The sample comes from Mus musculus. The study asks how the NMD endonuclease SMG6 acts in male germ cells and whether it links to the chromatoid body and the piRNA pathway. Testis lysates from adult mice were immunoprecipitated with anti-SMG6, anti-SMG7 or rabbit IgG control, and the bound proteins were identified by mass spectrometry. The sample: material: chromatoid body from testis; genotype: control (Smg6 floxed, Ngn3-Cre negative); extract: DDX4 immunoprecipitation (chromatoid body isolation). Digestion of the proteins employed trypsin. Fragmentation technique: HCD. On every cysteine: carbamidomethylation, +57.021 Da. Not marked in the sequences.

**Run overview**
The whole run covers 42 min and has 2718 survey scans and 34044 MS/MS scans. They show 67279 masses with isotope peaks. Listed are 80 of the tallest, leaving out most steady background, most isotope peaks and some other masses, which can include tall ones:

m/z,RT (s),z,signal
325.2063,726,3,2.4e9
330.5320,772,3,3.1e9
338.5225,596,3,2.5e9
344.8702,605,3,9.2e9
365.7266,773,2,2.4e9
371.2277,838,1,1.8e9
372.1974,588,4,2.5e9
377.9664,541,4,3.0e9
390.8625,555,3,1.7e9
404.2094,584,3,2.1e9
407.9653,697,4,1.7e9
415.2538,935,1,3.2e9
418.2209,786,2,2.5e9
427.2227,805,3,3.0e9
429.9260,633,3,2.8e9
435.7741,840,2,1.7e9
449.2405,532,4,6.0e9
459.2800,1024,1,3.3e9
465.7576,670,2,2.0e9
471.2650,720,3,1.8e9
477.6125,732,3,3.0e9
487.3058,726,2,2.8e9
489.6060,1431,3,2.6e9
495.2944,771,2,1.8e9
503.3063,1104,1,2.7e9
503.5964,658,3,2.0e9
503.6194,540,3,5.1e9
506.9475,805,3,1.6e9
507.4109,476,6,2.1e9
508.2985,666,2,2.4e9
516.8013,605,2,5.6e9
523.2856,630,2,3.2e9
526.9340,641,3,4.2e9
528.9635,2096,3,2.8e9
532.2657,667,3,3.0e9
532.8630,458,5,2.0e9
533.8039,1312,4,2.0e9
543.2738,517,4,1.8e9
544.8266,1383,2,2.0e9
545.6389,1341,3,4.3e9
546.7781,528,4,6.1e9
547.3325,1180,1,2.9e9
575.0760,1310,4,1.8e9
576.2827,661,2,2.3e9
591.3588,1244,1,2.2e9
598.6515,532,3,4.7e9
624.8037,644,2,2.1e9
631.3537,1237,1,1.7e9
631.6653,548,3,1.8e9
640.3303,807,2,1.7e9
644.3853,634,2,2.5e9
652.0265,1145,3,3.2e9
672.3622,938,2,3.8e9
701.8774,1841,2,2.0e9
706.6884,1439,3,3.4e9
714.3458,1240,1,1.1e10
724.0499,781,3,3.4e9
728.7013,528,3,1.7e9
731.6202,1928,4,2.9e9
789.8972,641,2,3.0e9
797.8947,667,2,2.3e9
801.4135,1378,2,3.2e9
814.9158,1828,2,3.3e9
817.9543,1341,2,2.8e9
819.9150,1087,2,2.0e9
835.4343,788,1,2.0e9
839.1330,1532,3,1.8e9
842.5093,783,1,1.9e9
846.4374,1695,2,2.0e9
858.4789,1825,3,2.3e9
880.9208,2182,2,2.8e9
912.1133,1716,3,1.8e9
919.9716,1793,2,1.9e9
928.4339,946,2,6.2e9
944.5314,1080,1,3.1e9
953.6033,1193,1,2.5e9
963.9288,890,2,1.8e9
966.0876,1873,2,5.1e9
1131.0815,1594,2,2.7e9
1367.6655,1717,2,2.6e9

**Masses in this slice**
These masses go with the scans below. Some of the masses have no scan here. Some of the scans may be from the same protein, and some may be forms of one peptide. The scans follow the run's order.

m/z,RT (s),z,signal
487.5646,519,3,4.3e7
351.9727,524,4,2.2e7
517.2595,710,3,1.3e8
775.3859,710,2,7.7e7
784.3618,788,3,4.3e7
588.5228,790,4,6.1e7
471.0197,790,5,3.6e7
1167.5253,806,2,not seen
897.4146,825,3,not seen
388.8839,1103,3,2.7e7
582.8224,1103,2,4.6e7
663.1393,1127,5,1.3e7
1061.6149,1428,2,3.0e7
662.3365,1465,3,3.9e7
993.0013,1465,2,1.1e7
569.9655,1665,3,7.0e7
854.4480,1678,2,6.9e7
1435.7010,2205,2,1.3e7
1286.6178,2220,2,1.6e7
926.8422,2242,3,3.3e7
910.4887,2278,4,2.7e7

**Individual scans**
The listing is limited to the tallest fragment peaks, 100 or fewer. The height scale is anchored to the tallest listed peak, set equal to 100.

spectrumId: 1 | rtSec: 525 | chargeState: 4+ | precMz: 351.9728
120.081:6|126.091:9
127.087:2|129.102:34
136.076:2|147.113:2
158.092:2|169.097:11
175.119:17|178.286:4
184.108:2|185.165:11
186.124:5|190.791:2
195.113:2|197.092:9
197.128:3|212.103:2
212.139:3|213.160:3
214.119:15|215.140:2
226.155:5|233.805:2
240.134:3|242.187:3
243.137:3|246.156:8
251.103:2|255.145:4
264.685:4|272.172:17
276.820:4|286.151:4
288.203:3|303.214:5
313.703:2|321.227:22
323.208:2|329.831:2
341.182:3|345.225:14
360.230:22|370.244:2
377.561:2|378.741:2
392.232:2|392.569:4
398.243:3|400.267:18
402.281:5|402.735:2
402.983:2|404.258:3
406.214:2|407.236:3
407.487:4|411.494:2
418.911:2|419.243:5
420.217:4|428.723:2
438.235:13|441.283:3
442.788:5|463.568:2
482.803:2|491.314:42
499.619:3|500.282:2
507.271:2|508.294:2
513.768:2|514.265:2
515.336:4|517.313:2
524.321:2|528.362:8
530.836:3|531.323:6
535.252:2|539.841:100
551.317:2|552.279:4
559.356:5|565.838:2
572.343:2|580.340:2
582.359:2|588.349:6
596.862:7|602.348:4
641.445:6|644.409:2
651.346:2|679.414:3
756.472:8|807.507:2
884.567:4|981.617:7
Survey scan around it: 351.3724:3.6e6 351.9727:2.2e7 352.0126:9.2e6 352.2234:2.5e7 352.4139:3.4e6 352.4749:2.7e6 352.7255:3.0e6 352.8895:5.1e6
Explained peaks:
175.119  y1 +R
272.172  y2 +P
400.267  y3 +K
528.362  y4 +K
264.685  y4^2
641.445  y5 +L
321.227  y5^2
756.472  y6 +D
378.741  y6^2
884.567  y7 +K
442.788  y7^2
981.617  y8 +P
491.314  y8^2
539.841  y9^2 +P
360.230  y9^3
596.862  y10^2 +N
398.243  y10^3
213.160  b2 +IV
158.092  y1-NH3
255.145  y2-NH3
482.803  y8-NH3^2
530.836  y9-H2O^2
531.323  y9-NH3^2
588.349  y10-NH3^2
185.165  a2
184.108  int. NP-CO
186.124  int. VN-CO
195.113  int. PP
212.103  int. NP
214.119  int. VN
226.155  int. PK
242.187  int. LK
323.208  int. PPK
341.182  int. PKD
438.235  int. PPKD
551.317  int. PPKDL
582.359  int. PKDLK
679.414  int. PPKDLK
Candidates:
#1 IVNPPKDLKKPR [99%]
Protein: Cytokine-like nuclear factor N-PAC (Glyr1, Q922P9)

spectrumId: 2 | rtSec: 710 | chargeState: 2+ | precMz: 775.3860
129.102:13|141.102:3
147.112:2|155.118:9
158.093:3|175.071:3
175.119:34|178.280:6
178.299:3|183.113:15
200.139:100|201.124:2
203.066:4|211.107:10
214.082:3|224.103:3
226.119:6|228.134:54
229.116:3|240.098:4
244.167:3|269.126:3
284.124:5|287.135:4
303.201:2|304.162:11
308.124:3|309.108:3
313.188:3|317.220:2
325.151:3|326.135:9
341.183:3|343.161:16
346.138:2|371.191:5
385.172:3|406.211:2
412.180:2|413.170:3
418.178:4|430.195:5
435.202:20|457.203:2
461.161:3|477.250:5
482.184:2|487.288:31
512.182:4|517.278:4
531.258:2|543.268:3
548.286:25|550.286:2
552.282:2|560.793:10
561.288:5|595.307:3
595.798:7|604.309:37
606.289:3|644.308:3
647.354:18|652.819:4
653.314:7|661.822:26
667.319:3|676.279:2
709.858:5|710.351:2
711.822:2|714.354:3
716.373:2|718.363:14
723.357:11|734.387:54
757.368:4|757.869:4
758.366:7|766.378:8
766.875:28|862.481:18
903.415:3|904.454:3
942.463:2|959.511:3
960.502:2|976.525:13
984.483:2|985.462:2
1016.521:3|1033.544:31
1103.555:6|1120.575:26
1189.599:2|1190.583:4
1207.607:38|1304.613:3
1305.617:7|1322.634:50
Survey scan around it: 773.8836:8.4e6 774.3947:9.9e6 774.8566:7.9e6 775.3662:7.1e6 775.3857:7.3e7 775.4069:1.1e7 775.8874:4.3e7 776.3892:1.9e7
Explained peaks:
175.119  y1 +R
304.162  y2 +E
435.202  y3 +M
548.286  y4 +L
647.354  y5 +V
734.387  y6 +S
862.481  y7 +K
976.525  y8 +N
1033.544  y9 +G
517.278  y9^2
1120.575  y10 +S
560.793  y10^2
1207.607  y11 +S
604.309  y11^2
1322.634  y12 +D
661.822  y12^2
718.363  y13^2 +L
228.134  b2 +NL
343.161  b3 +D
430.195  b4 +S
903.415  b9
158.093  y1-NH3
287.135  y2-NH3
418.178  y3-NH3
531.258  y4-NH3
716.373  y6-H2O
1016.521  y9-NH3
1103.555  y10-NH3
552.282  y10-NH3^2
1189.599  y11-H2O
1190.583  y11-NH3
595.307  y11-H2O^2
595.798  y11-NH3^2
1305.617  y12-NH3
652.819  y12-H2O^2
653.314  y12-NH3^2
211.107  b2-NH3
325.151  b3-H2O
326.135  b3-NH3
412.180  b4-H2O
413.170  b4-NH3
984.483  b10-H2O
985.462  b10-NH3
200.139  a2
766.378  parent-H2O^2
766.875  parent-NH3^2
175.071  int. SS
203.066  int. DS
346.138  int. SSGN
Candidates:
#1 NLDSSGNKSVLMER [99%]
Protein: Scaffold attachment factor B1 (Safb, D3YXK2)

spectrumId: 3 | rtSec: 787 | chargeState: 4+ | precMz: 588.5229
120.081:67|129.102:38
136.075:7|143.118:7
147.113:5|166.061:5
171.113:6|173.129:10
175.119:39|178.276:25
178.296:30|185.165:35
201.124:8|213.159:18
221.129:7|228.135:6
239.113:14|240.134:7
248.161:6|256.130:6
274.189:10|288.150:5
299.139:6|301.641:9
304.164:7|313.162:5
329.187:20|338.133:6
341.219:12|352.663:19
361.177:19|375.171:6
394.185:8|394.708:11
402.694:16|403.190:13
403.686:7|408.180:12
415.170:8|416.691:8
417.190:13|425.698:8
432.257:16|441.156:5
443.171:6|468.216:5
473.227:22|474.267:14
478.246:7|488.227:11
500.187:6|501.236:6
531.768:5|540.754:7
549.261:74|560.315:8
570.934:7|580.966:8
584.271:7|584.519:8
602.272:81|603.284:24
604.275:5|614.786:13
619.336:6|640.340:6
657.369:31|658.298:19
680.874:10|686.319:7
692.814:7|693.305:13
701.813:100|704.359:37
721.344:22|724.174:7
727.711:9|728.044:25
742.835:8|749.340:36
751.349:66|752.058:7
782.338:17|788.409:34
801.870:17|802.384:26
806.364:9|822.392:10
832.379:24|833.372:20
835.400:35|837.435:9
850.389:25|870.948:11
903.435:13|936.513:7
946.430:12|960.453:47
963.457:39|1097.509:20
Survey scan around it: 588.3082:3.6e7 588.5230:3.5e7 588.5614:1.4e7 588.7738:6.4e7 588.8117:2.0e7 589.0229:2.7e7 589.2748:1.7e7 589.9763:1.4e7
Explained peaks:
175.119  y1 +R
304.164  y2 +E
432.257  y3 +K
560.315  y4 +Q
657.369  y5 +P
329.187  y5^2
788.409  y6 +M
394.708  y6^2
903.435  y7 +D
960.453  y8 +G
1097.509  y9 +H
549.261  y9^2
614.786  y10^2 +M
658.298  y11^2 +S
701.813  y12^2 +S
468.216  y12^3
751.349  y13^2 +V
501.236  y13^3
801.870  y14^2 +T
288.150  b2 +MR
417.190  b3 +E
488.227  b4 +A
602.272  b5 +N
301.641  b5^2
749.340  b6 +F
375.171  b6^2
850.389  b7 +T
425.698  b7^2
782.338  b14^2
640.340  y5-NH3
540.754  y9-NH3^2
692.814  y12-H2O^2
693.305  y12-NH3^2
742.835  y13-NH3^2
832.379  b7-H2O
416.691  b7-H2O^2
721.344  a6
822.392  a7
584.271  parent-NH3^4
173.129  int. TV-CO
201.124  int. TV
441.156  int. MHGD
443.171  int. SSMH
120.081  imm F
584.519  parent-NH3^4 iso1
Candidates:
#1 MREANFTVSSMHGDMPQKER [99%]
Protein: Eukaryotic initiation factor 4A-III (Eif4a3, Q91VC3)
Probable second peptide in the scan: IVQMTEAEVR/2 at m/z 588.31, with b2 213.159, y2 274.189, b3 341.219, y4 474.267, y6 704.359, y7 835.400, y8 963.457

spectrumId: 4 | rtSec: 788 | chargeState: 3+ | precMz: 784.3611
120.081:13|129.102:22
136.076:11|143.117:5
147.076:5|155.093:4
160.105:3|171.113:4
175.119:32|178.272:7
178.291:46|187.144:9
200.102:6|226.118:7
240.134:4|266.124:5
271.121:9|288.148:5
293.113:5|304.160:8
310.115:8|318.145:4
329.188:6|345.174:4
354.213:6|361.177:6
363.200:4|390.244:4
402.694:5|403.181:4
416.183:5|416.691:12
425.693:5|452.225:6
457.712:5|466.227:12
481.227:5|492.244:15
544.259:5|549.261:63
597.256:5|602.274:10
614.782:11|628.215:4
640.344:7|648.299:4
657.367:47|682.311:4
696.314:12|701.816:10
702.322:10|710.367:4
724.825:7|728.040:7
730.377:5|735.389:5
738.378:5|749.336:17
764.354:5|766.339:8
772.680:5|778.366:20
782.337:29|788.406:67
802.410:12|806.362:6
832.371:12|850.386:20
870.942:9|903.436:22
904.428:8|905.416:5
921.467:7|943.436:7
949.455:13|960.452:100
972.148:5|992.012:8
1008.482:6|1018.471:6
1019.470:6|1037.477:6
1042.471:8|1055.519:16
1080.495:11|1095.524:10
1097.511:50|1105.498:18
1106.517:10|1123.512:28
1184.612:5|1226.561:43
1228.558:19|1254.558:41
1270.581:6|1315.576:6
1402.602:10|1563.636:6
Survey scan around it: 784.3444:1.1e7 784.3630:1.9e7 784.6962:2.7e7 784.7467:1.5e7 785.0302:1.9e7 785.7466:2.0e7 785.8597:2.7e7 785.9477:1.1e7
Same neutral mass as scan 3, at another charge and at about the same time. Shared peaks include that scan's y5^2, y6, y7, y8, y9, y9^2, y10^2 and y12^2.
Explained peaks:
175.119  y1 +R
304.160  y2 +E
657.367  y5 +PQK
329.188  y5^2
788.406  y6 +M
903.436  y7 +D
452.225  y7^2
960.452  y8 +G
1097.511  y9 +H
549.261  y9^2
1228.558  y10 +M
614.782  y10^2
1315.576  y11 +S
1402.602  y12 +S
701.816  y12^2
288.148  b2 +MR
602.274  b5 +EAN
749.336  b6 +F
850.386  b7 +T
425.693  b7^2
949.455  b8 +V
1123.512  b10 +SS
1254.558  b11 +M
696.314  b12^2 +H
724.825  b13^2 +G
782.337  b14^2 +D
640.344  y5-NH3
943.436  y8-NH3
1080.495  y9-NH3
271.121  b2-NH3
832.371  b7-H2O
416.691  b7-H2O^2
466.227  b8-H2O^2
1018.471  b9-H2O
1019.470  b9-NH3
1105.498  b10-H2O
1095.524  a10
1226.561  a11
778.366  parent-H2O^3
226.118  int. PQ
310.115  int. HGD
354.213  int. PQK
120.081  imm F
702.322  y12^2 iso1
Candidates:
#1 MREANFTVSSMHGDMPQKER [99%]
Protein: Eukaryotic initiation factor 4A-III (Eif4a3, Q91VC3)

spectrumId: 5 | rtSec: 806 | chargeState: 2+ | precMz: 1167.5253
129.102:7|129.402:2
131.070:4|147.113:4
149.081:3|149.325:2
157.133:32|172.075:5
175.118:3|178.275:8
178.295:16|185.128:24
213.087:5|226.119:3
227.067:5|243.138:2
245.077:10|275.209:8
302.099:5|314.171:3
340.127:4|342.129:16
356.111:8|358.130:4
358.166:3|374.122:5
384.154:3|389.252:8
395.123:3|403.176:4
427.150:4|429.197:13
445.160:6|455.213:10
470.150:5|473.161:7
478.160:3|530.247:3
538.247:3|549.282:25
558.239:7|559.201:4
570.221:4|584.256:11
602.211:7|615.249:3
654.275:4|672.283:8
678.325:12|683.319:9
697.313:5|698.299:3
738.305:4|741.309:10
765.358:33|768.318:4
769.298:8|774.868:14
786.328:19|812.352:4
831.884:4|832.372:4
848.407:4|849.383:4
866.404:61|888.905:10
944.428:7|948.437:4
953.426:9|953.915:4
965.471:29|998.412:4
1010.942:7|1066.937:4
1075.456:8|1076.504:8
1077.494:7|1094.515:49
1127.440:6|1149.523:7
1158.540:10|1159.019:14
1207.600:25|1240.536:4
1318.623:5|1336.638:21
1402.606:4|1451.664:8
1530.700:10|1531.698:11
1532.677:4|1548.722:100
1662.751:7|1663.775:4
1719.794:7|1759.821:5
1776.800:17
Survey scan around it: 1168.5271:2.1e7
Explained peaks:
147.113  y1 +K
275.209  y2 +K
389.252  y3 +N
549.282  y4 +C
678.325  y5 +E
765.358  y6 +S
866.404  y7 +T
965.471  y8 +V
1094.515  y9 +E
1207.600  y10 +I
1336.638  y11 +E
1451.664  y12 +D
1548.722  y13 +P
774.868  y13^2
1662.751  y14 +N
831.884  y14^2
1719.794  y15 +G
1776.800  y16 +G
888.905  y16^2
953.426  y17^2 +E
1010.942  y18^2 +D
1075.456  y19^2 +E
185.128  b2 +AI
314.171  b3 +E
429.197  b4 +D
558.239  b5 +E
672.283  b7 +GG
786.328  b8 +N
998.412  b10 +PD
1127.440  b11 +E
1240.536  b12 +I
129.102  y1-H2O
849.383  y7-NH3
948.437  y8-NH3
1076.504  y9-H2O
1077.494  y9-NH3
1318.623  y11-H2O
1530.700  y13-H2O
1531.698  y13-NH3
944.428  y17-H2O^2
1066.937  y19-NH3^2
654.275  b7-H2O
768.318  b8-H2O
769.298  b8-NH3
157.133  a2
530.247  a5
1159.019  parent-NH3^2
213.087  int. PD
227.067  int. ED-H2O
245.077  int. ED
302.099  int. DEG
342.129  int. PDE
356.111  int. EDE-H2O
374.122  int. EDE
384.154  int. GNPD
403.176  int. CNK
455.213  int. PDEI
478.160  int. TSEC
584.256  int. PDEIE
Candidates:
#1 AIEDEGGNPDEIEVTSECNKK [99%]
Protein: Scaffold attachment factor B1 (Safb, D3YXK2)

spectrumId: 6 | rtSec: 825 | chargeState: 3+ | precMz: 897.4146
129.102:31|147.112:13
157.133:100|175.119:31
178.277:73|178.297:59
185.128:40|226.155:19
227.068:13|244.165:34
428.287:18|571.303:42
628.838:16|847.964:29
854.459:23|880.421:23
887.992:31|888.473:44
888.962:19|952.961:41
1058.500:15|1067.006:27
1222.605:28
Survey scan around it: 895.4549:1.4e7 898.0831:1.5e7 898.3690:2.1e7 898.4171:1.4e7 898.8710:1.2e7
Relative to scan 5, this peptide measures about 356.19 Da heavier. The peaks in common include scan 5's b2 and y1. Shifted by that mass, divided by the ion's charge: scan 5's y7 to 1222.605 (y10 here), y13^2 to 952.961 (y16^2 here), y16^2 to 1067.006 (y19^2 here).
Explained peaks:
147.112  y1 +K
244.165  y2 +P
1222.605  y10
952.961  y16^2
1067.006  y19^2 +GGN
185.128  b2 +AI
129.102  y1-H2O
226.155  y2-H2O
1058.500  y19-NH3^2
157.133  a2
Candidates:
#1 AIEDEGGNPDEIEVTSECNKKMPK [90%]
Protein: Scaffold attachment factor B1 (Safb, D3YXK2)

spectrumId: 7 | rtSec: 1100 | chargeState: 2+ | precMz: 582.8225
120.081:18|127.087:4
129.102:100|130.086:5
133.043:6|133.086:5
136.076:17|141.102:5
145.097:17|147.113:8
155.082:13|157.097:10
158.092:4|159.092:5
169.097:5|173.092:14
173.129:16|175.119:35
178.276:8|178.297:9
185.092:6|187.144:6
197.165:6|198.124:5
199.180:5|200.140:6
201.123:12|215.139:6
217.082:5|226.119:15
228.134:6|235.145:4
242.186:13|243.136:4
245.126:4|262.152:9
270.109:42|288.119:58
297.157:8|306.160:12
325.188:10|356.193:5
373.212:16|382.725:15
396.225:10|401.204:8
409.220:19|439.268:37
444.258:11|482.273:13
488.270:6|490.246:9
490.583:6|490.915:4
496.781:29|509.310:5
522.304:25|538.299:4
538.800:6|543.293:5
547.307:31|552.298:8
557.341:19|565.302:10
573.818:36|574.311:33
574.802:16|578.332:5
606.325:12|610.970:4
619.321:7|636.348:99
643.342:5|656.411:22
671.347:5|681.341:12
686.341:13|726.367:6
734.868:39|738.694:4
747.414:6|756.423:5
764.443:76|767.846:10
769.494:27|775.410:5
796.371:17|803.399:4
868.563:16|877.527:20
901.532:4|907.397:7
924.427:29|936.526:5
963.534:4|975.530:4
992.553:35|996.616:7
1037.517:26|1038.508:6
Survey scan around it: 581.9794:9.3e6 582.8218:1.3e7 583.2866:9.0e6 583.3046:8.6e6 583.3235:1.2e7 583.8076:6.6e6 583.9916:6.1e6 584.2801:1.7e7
Explained peaks:
175.119  y1 +R
262.152  y2 +S
409.220  y3 +F
522.304  y4 +L
636.348  y5 +N
764.443  y6 +K
382.725  y6^2
877.527  y7 +L
439.268  y7^2
992.553  y8 +D
496.781  y8^2
547.307  y9^2 +T
173.092  b2 +AT
288.119  b3 +D
401.204  b4 +L
643.342  b6 +KN
756.423  b7 +L
158.092  y1-NH3
245.126  y2-NH3
619.321  y5-NH3
747.414  y6-NH3
975.530  y8-NH3
488.270  y8-NH3^2
538.299  y9-H2O^2
155.082  b2-H2O
270.109  b3-H2O
145.097  a2
373.212  a4
573.818  parent-H2O^2
574.311  parent-NH3^2
200.140  int. NL-CO
217.082  int. TD
228.134  int. NL
242.186  int. LK
120.081  imm F
Candidates:
#1 ATDLKNLFSR [99%]
Protein: Scaffold attachment factor B1 (Safb, D3YXK2)

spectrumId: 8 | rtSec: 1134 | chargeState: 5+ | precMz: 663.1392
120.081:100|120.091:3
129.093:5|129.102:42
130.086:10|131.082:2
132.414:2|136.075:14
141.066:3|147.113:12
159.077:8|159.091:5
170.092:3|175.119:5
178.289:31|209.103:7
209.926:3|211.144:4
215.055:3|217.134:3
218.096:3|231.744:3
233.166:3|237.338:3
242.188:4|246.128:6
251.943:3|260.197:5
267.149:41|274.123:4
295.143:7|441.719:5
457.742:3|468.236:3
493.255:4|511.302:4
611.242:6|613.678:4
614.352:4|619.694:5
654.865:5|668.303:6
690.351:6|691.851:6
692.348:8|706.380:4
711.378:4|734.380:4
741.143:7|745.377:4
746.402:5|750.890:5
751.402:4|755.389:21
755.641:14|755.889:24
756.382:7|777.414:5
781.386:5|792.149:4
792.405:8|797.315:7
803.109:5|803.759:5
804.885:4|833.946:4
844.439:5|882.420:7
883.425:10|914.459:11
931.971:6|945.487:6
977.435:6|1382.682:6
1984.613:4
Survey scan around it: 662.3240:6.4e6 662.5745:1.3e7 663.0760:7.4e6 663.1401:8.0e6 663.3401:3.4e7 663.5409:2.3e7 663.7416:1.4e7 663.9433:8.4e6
Explained peaks:
147.113  y1 +K
260.197  y2 +I
777.414  y6
914.459  y7 +H
457.742  y7^2
493.255  y8^2 +A
1382.682  y11 +PYH
691.851  y11^2
755.889  y12^2 +K
803.109  y19^3
295.143  b2 +FF
129.102  y1-H2O
130.086  y1-NH3
242.188  y2-H2O
931.971  y15-H2O^2
267.149  a2
131.082  int. GT-CO
141.066  int. GT-H2O
159.077  int. GT
209.103  int. HA
120.081  imm F
136.075  imm Y
159.091  imm W
692.348  y11^2 iso1
Candidates:
#1 FFGTEDHAWIKVEQLKPYHAHKEEMIK [90%]
Protein: Cytokine-like nuclear factor N-PAC (Glyr1, Q922P9)

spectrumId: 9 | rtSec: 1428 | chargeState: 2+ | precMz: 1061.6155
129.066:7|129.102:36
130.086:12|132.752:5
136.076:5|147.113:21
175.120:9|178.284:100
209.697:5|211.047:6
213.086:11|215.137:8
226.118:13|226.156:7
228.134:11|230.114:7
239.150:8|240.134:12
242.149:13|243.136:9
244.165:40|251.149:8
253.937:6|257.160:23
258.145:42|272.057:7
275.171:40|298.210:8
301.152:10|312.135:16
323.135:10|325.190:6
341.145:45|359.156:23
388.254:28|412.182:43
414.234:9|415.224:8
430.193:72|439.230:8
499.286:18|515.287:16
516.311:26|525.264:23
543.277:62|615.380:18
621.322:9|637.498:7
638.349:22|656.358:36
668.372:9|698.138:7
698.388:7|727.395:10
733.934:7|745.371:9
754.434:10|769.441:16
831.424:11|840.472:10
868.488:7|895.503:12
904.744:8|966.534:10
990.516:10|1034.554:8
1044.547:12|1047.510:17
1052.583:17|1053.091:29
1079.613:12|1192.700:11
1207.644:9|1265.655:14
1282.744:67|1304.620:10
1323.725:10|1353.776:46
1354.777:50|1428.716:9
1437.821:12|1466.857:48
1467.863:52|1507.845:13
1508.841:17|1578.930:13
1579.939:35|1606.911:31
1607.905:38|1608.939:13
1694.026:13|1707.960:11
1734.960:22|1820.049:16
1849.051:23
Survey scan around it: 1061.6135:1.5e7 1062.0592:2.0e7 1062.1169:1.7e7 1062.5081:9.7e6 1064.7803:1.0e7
Explained peaks:
147.113  y1 +K
275.171  y2 +Q
388.254  y3 +I
516.311  y4 +Q
615.380  y5 +V
1282.744  y11
1353.776  y12 +A
1466.857  y13 +L
733.934  y13^2
1579.939  y14 +I
359.156  b3 +ETQ
430.193  b4 +A
543.277  b5 +L
656.358  b6 +I
769.441  b7 +L
840.472  b8 +A
1323.725  b12
1507.845  b14 +LA
754.434  b14^2
1606.911  b15 +V
1734.960  b16 +Q
129.102  y1-H2O
130.086  y1-NH3
257.160  y2-H2O
258.145  y2-NH3
499.286  y4-NH3
213.086  b2-H2O
341.145  b3-H2O
412.182  b4-H2O
525.264  b5-H2O
638.349  b6-H2O
1053.091  parent-NH3^2
215.137  int. EL-CO
228.134  int. VQ
230.114  int. TQ
242.149  int. QI
243.136  int. EL
298.210  int. ALI
301.152  int. TQA
414.234  int. TQAL
668.372  int. PTRELA
1354.777  y12 iso1
1467.863  y13 iso1
1508.841  b14 iso1
1607.905  b15 iso1
Candidates:
#1 ETQALILAPTRELAVQIQK [99%]
Protein: Eukaryotic initiation factor 4A-III (Eif4a3, Q91VC3)

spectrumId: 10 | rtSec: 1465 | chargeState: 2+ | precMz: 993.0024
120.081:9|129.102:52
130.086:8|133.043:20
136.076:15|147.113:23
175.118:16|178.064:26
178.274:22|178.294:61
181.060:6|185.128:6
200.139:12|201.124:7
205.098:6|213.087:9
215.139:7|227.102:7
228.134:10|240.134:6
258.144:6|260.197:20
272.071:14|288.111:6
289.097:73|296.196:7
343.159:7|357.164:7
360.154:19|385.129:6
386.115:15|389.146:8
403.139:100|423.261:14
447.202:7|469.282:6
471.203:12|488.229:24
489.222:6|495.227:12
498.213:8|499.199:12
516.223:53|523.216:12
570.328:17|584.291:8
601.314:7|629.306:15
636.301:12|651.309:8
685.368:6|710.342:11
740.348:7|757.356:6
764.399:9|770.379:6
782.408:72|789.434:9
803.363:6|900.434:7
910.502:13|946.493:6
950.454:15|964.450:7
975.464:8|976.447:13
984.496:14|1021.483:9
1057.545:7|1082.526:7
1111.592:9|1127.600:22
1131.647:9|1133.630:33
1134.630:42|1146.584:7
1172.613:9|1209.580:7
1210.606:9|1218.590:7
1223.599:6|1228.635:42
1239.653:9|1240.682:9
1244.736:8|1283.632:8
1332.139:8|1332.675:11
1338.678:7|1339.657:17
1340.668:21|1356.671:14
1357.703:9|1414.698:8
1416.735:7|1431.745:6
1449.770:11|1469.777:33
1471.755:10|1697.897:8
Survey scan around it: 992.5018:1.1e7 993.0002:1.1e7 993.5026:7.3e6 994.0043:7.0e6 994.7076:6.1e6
Explained peaks:
147.113  y1 +K
260.197  y2 +L
423.261  y3 +Y
570.328  y4 +F
782.408  y6 +PD
910.502  y7 +K
1228.635  y10 +GNF
1469.777  y12 +LQ
289.097  b2 +CQ
403.139  b3 +N
516.223  b4 +I
629.306  b5 +L
129.102  y1-H2O
130.086  y1-NH3
764.399  y6-H2O
1338.678  y11-H2O
1339.657  y11-NH3
272.071  b2-NH3
385.129  b3-H2O
386.115  b3-NH3
498.213  b4-H2O
499.199  b4-NH3
133.043  a1
488.229  a4
601.314  a5
984.496  parent-NH3^2
200.139  int. NI-CO
213.087  int. PD
228.134  int. NI
360.154  int. PDF
447.202  int. QGNF
523.216  int. PDFY
636.301  int. PDFYL
120.081  imm F
136.076  imm Y
1340.668  y11-NH3 iso1
Candidates:
#1 CQNILQGNFKPDFYLK [99%]
Protein: Cytokine-like nuclear factor N-PAC (Glyr1, Q922P9)

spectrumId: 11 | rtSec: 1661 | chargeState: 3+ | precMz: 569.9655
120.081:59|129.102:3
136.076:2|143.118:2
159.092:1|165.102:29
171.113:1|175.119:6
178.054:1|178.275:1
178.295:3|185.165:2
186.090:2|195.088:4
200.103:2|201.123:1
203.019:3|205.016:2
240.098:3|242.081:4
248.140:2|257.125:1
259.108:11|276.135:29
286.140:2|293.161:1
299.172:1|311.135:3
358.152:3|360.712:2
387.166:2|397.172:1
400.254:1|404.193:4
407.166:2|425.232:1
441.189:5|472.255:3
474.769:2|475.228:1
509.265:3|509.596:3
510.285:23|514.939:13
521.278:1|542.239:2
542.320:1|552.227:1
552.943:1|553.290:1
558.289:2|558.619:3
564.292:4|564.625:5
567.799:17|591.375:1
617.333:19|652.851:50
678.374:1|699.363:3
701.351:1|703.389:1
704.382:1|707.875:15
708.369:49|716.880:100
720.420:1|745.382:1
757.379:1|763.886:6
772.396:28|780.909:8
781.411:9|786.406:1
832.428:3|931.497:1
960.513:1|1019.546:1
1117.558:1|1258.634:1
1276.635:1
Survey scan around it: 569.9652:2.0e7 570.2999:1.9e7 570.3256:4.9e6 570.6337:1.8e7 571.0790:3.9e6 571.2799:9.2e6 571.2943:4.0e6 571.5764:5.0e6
Explained peaks:
175.119  y1 +R
591.375  y4 +FLR
720.420  y5 +E
360.712  y5^2
425.232  y6^2 +E
474.769  y7^2 +V
510.285  y8^2 +A
567.799  y9^2 +D
617.333  y10^2 +V
652.851  y11^2 +A
716.880  y12^2 +Q
780.909  y13^2 +Q
276.135  b2 +FQ
404.193  b3 +Q
475.228  b4 +A
703.389  y5-NH3
832.428  y6-NH3
931.497  y7-NH3
1117.558  y9-NH3
707.875  y12-H2O^2
708.369  y12-NH3^2
772.396  y13-NH3^2
259.108  b2-NH3
387.166  b3-NH3
248.140  a2
564.292  parent-NH3^3
143.118  int. AV-CO
171.113  int. AV
200.103  int. QA
257.125  int. QQ
286.140  int. AVD
299.172  int. QAV
120.081  imm F
564.625  parent-NH3^3 iso1
781.411  y13^2 iso1
Candidates:
#1 FQQAVDAVEEFLRR [99%]
Protein: Cytokine-like nuclear factor N-PAC (Glyr1, Q922P9)

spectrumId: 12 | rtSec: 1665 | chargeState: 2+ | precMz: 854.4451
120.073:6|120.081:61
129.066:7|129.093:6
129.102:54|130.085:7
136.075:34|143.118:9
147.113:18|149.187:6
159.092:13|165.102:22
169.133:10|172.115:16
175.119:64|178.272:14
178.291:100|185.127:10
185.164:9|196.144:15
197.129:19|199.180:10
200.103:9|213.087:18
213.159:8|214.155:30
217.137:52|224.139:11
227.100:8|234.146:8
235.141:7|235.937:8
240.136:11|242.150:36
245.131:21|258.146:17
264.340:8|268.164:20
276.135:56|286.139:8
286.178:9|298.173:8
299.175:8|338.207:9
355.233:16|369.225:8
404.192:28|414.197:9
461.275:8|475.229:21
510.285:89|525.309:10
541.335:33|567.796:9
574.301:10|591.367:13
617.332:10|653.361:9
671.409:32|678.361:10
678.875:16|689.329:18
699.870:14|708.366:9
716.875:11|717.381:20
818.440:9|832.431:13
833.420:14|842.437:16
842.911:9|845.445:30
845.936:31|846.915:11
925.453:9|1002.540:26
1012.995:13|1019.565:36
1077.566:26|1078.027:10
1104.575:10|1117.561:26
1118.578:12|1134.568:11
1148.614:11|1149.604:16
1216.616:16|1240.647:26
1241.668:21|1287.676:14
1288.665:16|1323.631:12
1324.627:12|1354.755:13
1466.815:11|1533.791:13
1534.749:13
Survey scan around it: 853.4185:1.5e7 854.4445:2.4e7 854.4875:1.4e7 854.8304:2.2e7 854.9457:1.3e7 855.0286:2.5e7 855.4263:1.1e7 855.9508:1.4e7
Same neutral mass as scan 11, in a different charge state and at about the same time. Recurring here: that scan's b3, b4, y1, y4, y8^2, y9^2, y10^2 and y12^2.
Explained peaks:
175.119  y1 +R
591.367  y4 +FLR
1019.565  y8
510.285  y8^2
1134.568  y9 +D
567.796  y9^2
617.332  y10^2 +V
716.875  y12^2 +QA
276.135  b2 +FQ
404.192  b3 +Q
475.229  b4 +A
574.301  b5 +V
689.329  b6 +D
1533.791  b13
832.431  y6-NH3
1002.540  y8-NH3
1117.561  y9-NH3
1216.616  y10-NH3
1287.676  y11-NH3
708.366  y12-NH3^2
845.445  parent-H2O^2
845.936  parent-NH3^2
286.139  int. AVD
414.197  int. QAVD
120.081  imm F
Candidates:
#1 FQQAVDAVEEFLRR [99%]
Protein: Cytokine-like nuclear factor N-PAC (Glyr1, Q922P9)

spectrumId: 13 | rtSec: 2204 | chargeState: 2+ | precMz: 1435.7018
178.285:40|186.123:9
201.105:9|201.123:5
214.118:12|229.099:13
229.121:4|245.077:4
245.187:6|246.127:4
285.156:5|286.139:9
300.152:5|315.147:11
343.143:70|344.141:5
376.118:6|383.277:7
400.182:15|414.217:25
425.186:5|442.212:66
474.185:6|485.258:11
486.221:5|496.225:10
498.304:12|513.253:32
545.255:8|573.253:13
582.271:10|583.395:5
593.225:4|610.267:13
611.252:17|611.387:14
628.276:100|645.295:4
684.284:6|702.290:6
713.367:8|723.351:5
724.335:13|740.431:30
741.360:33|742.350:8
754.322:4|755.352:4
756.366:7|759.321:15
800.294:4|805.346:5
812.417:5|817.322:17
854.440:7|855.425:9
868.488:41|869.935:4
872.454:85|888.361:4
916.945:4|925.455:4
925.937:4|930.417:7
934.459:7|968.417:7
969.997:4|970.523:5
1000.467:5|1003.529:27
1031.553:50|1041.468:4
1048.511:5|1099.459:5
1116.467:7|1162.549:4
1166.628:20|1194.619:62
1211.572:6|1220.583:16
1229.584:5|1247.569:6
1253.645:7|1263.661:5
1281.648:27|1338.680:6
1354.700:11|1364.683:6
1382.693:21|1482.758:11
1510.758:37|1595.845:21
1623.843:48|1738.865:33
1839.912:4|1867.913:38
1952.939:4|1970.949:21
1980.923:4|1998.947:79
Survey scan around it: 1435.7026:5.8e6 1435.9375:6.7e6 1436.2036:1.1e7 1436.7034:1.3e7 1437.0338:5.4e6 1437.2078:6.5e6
Explained peaks:
245.187  y2 +LI
872.454  y8
1247.569  y11 +DEM
383.277  b3 +ILR
498.304  b4 +D
611.387  b5 +I
740.431  b6 +E
868.488  b7 +Q
1031.553  b8 +Y
1194.619  b9 +Y
1281.648  b10 +S
1382.693  b11 +T
1510.758  b12 +Q
1623.843  b13 +I
812.417  b13^2
1738.865  b14 +D
869.935  b14^2
1867.913  b15 +E
934.459  b15^2
1998.947  b16 +M
1048.511  b17^2 +P
1220.583  b20^2 +MNV
854.440  y8-H2O
855.425  y8-NH3
1364.683  b11-H2O
925.455  b15-H2O^2
925.937  b15-NH3^2
1980.923  b16-H2O
1211.572  b20-H2O^2
583.395  a5
1166.628  a9
1253.645  a10
1354.700  a11
1482.758  a12
1595.845  a13
1839.912  a15
1970.949  a16
186.123  int. NV-CO
201.105  int. MP-CO
214.118  int. NV
229.099  int. MP
245.077  int. DE
285.156  int. NVA
286.139  int. VAD
343.143  int. PMN
376.118  int. DEM
400.182  int. NVAD
442.212  int. PMNV
474.185  int. MPMN
486.221  int. DIEQ
513.253  int. PMNVA
628.276  int. PMNVAD
Candidates:
#1 ILRDIEQYYSTQIDEMPMNVADLI [99%]
Protein: Eukaryotic initiation factor 4A-III (Eif4a3, Q91VC3)

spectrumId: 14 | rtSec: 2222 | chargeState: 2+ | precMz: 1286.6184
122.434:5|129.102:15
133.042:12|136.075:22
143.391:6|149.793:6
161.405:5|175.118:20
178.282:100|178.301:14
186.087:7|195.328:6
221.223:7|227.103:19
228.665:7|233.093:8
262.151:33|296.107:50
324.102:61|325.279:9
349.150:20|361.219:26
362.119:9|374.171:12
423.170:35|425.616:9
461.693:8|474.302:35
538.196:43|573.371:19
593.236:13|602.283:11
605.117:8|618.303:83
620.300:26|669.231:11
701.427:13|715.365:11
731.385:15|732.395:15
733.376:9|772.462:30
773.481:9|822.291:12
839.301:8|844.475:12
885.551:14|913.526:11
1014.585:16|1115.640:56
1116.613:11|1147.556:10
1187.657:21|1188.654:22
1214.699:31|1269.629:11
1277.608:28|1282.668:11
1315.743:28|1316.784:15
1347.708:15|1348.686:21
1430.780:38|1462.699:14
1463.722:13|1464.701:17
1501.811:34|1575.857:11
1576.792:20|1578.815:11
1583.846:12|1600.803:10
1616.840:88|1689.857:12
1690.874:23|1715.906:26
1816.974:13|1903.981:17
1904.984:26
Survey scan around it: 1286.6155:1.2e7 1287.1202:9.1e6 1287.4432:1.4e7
Explained peaks:
175.118  y1 +R
262.151  y2 +S
361.219  y3 +V
474.302  y4 +I
573.371  y5 +V
701.427  y6 +Q
772.462  y7 +A
885.551  y8 +L
1014.585  y9 +E
1115.640  y10 +T
1214.699  y11 +V
1315.743  y12 +T
1430.780  y13 +D
1501.811  y14 +A
1616.840  y15 +D
1715.906  y16 +V
1816.974  y17 +T
1903.981  y18 +S
324.102  b2 +CY
423.170  b3 +V
538.196  b4 +D
669.231  b5 +M
839.301  b7-H2O
133.042  a1
296.107  a2
1277.608  parent-H2O^2
136.075  imm Y
1904.984  y18 iso1
Candidates:
#1 CYVDMSTVDADTVTELAQVIVSR [99%]
Protein: Cytokine-like nuclear factor N-PAC (Glyr1, Q922P9)

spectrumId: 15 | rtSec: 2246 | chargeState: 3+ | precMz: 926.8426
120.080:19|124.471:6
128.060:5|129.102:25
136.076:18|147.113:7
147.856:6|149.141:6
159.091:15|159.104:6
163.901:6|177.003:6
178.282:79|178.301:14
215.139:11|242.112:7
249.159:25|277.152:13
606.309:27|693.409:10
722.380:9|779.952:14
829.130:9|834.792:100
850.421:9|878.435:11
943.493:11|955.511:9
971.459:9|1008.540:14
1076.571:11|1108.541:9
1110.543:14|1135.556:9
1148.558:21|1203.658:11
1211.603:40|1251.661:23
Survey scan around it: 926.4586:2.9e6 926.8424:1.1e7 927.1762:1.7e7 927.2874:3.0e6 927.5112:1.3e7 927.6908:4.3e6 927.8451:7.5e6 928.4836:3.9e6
Explained peaks:
147.113  y1 +K
1211.603  y10
606.309  y10^2
1251.661  y23^2
834.792  y23^3
277.152  b2 +YL
129.102  y1-H2O
249.159  a2
136.076  imm Y
Candidates:
#1 YLPPATQVVLISATLPHEILEMTNK [60%]
Protein: Eukaryotic initiation factor 4A-III (Eif4a3, Q91VC3), if the peptide is right

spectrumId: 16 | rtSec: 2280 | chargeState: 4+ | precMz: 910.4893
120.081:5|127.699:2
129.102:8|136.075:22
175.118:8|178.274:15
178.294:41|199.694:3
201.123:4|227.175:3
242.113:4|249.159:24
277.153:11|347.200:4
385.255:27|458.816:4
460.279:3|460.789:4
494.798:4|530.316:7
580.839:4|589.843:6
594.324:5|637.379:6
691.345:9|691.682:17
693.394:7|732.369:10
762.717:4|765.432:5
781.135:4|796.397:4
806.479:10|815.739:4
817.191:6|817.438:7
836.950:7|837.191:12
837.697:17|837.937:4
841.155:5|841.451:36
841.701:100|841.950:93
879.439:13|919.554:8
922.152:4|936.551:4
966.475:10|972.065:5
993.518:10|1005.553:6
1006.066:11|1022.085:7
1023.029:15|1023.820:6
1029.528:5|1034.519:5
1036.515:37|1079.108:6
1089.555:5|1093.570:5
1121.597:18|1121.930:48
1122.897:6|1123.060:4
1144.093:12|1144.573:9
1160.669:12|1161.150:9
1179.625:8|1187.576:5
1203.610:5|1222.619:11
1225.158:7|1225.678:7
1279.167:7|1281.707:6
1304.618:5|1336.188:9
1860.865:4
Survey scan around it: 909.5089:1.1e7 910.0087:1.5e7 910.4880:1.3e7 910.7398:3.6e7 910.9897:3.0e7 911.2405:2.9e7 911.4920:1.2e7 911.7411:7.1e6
Explained peaks:
175.118  y1 +R
385.255  y3 +PI
732.369  y6 +MTD
879.439  y7 +F
1222.619  y10 +TNK
1036.515  y17^2
691.345  y17^3
762.717  y19^3 +TL
1279.167  y22^2 +ISA
817.191  y29^4
841.451  y30^4 +P
277.153  b2 +YL
1079.108  b20^2
249.159  a2
594.324  int. PPATQV
120.081  imm F
136.075  imm Y
691.682  y17^3 iso1
817.438  y29^4 iso1
841.701  y30^4 iso1
841.950  y30^4 iso2
Candidates:
#1 YLPPATQVVLISATLPHEILEMTNKFMTDPIR [90%]
Protein: Eukaryotic initiation factor 4A-III (Eif4a3, Q91VC3)

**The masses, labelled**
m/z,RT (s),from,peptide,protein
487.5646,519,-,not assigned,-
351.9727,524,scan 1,IVNPPKDLKKPR,Glyr1
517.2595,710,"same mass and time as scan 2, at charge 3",NLDSSGNKSVLMER,Safb
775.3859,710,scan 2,NLDSSGNKSVLMER,Safb
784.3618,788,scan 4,MREANFTVSSMHGDMPQKER,Eif4a3
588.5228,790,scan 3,MREANFTVSSMHGDMPQKER,Eif4a3
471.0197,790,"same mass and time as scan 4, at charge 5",MREANFTVSSMHGDMPQKER,Eif4a3
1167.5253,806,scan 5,AIEDEGGNPDEIEVTSECNKK,Safb
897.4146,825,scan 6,AIEDEGGNPDEIEVTSECNKKMPK,Safb
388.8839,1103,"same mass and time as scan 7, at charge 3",ATDLKNLFSR,Safb
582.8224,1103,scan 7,ATDLKNLFSR,Safb
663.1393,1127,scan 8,FFGTEDHAWIKVEQLKPYHAHKEEMIK,Glyr1
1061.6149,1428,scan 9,ETQALILAPTRELAVQIQK,Eif4a3
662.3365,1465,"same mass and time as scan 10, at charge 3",CQNILQGNFKPDFYLK,Glyr1
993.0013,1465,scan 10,CQNILQGNFKPDFYLK,Glyr1
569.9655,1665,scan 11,FQQAVDAVEEFLRR,Glyr1
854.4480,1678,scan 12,FQQAVDAVEEFLRR,Glyr1
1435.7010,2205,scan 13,ILRDIEQYYSTQIDEMPMNVADLI,Eif4a3
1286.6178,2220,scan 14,CYVDMSTVDADTVTELAQVIVSR,Glyr1
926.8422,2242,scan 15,YLPPATQVVLISATLPHEILEMTNK (uncertain),"Eif4a3, if the peptide is right"
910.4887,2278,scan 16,YLPPATQVVLISATLPHEILEMTNKFMTDPIR,Eif4a3

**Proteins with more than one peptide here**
- Scans 1, 8, 10, 11, 12 and 14: 5 peptides of Cytokine-like nuclear factor N-PAC (Glyr1, Q922P9). These scans cover residues 26-37, 46-72, 79-92, 349-371 and 479-494 of its 546 residues.
- Scans 2, 5, 6 and 7: 4 peptides of Scaffold attachment factor B1 (Safb, D3YXK2). These scans cover residues 47-60, 64-87 and 441-450 of its 937 residues.
- Scans 3, 4, 9, 13 and 16: 4 peptides of Eukaryotic initiation factor 4A-III (Eif4a3, Q91VC3). These scans cover residues 106-124, 207-238, 297-316 and 388-411 of its 411 residues. Scan 15 may belong here too.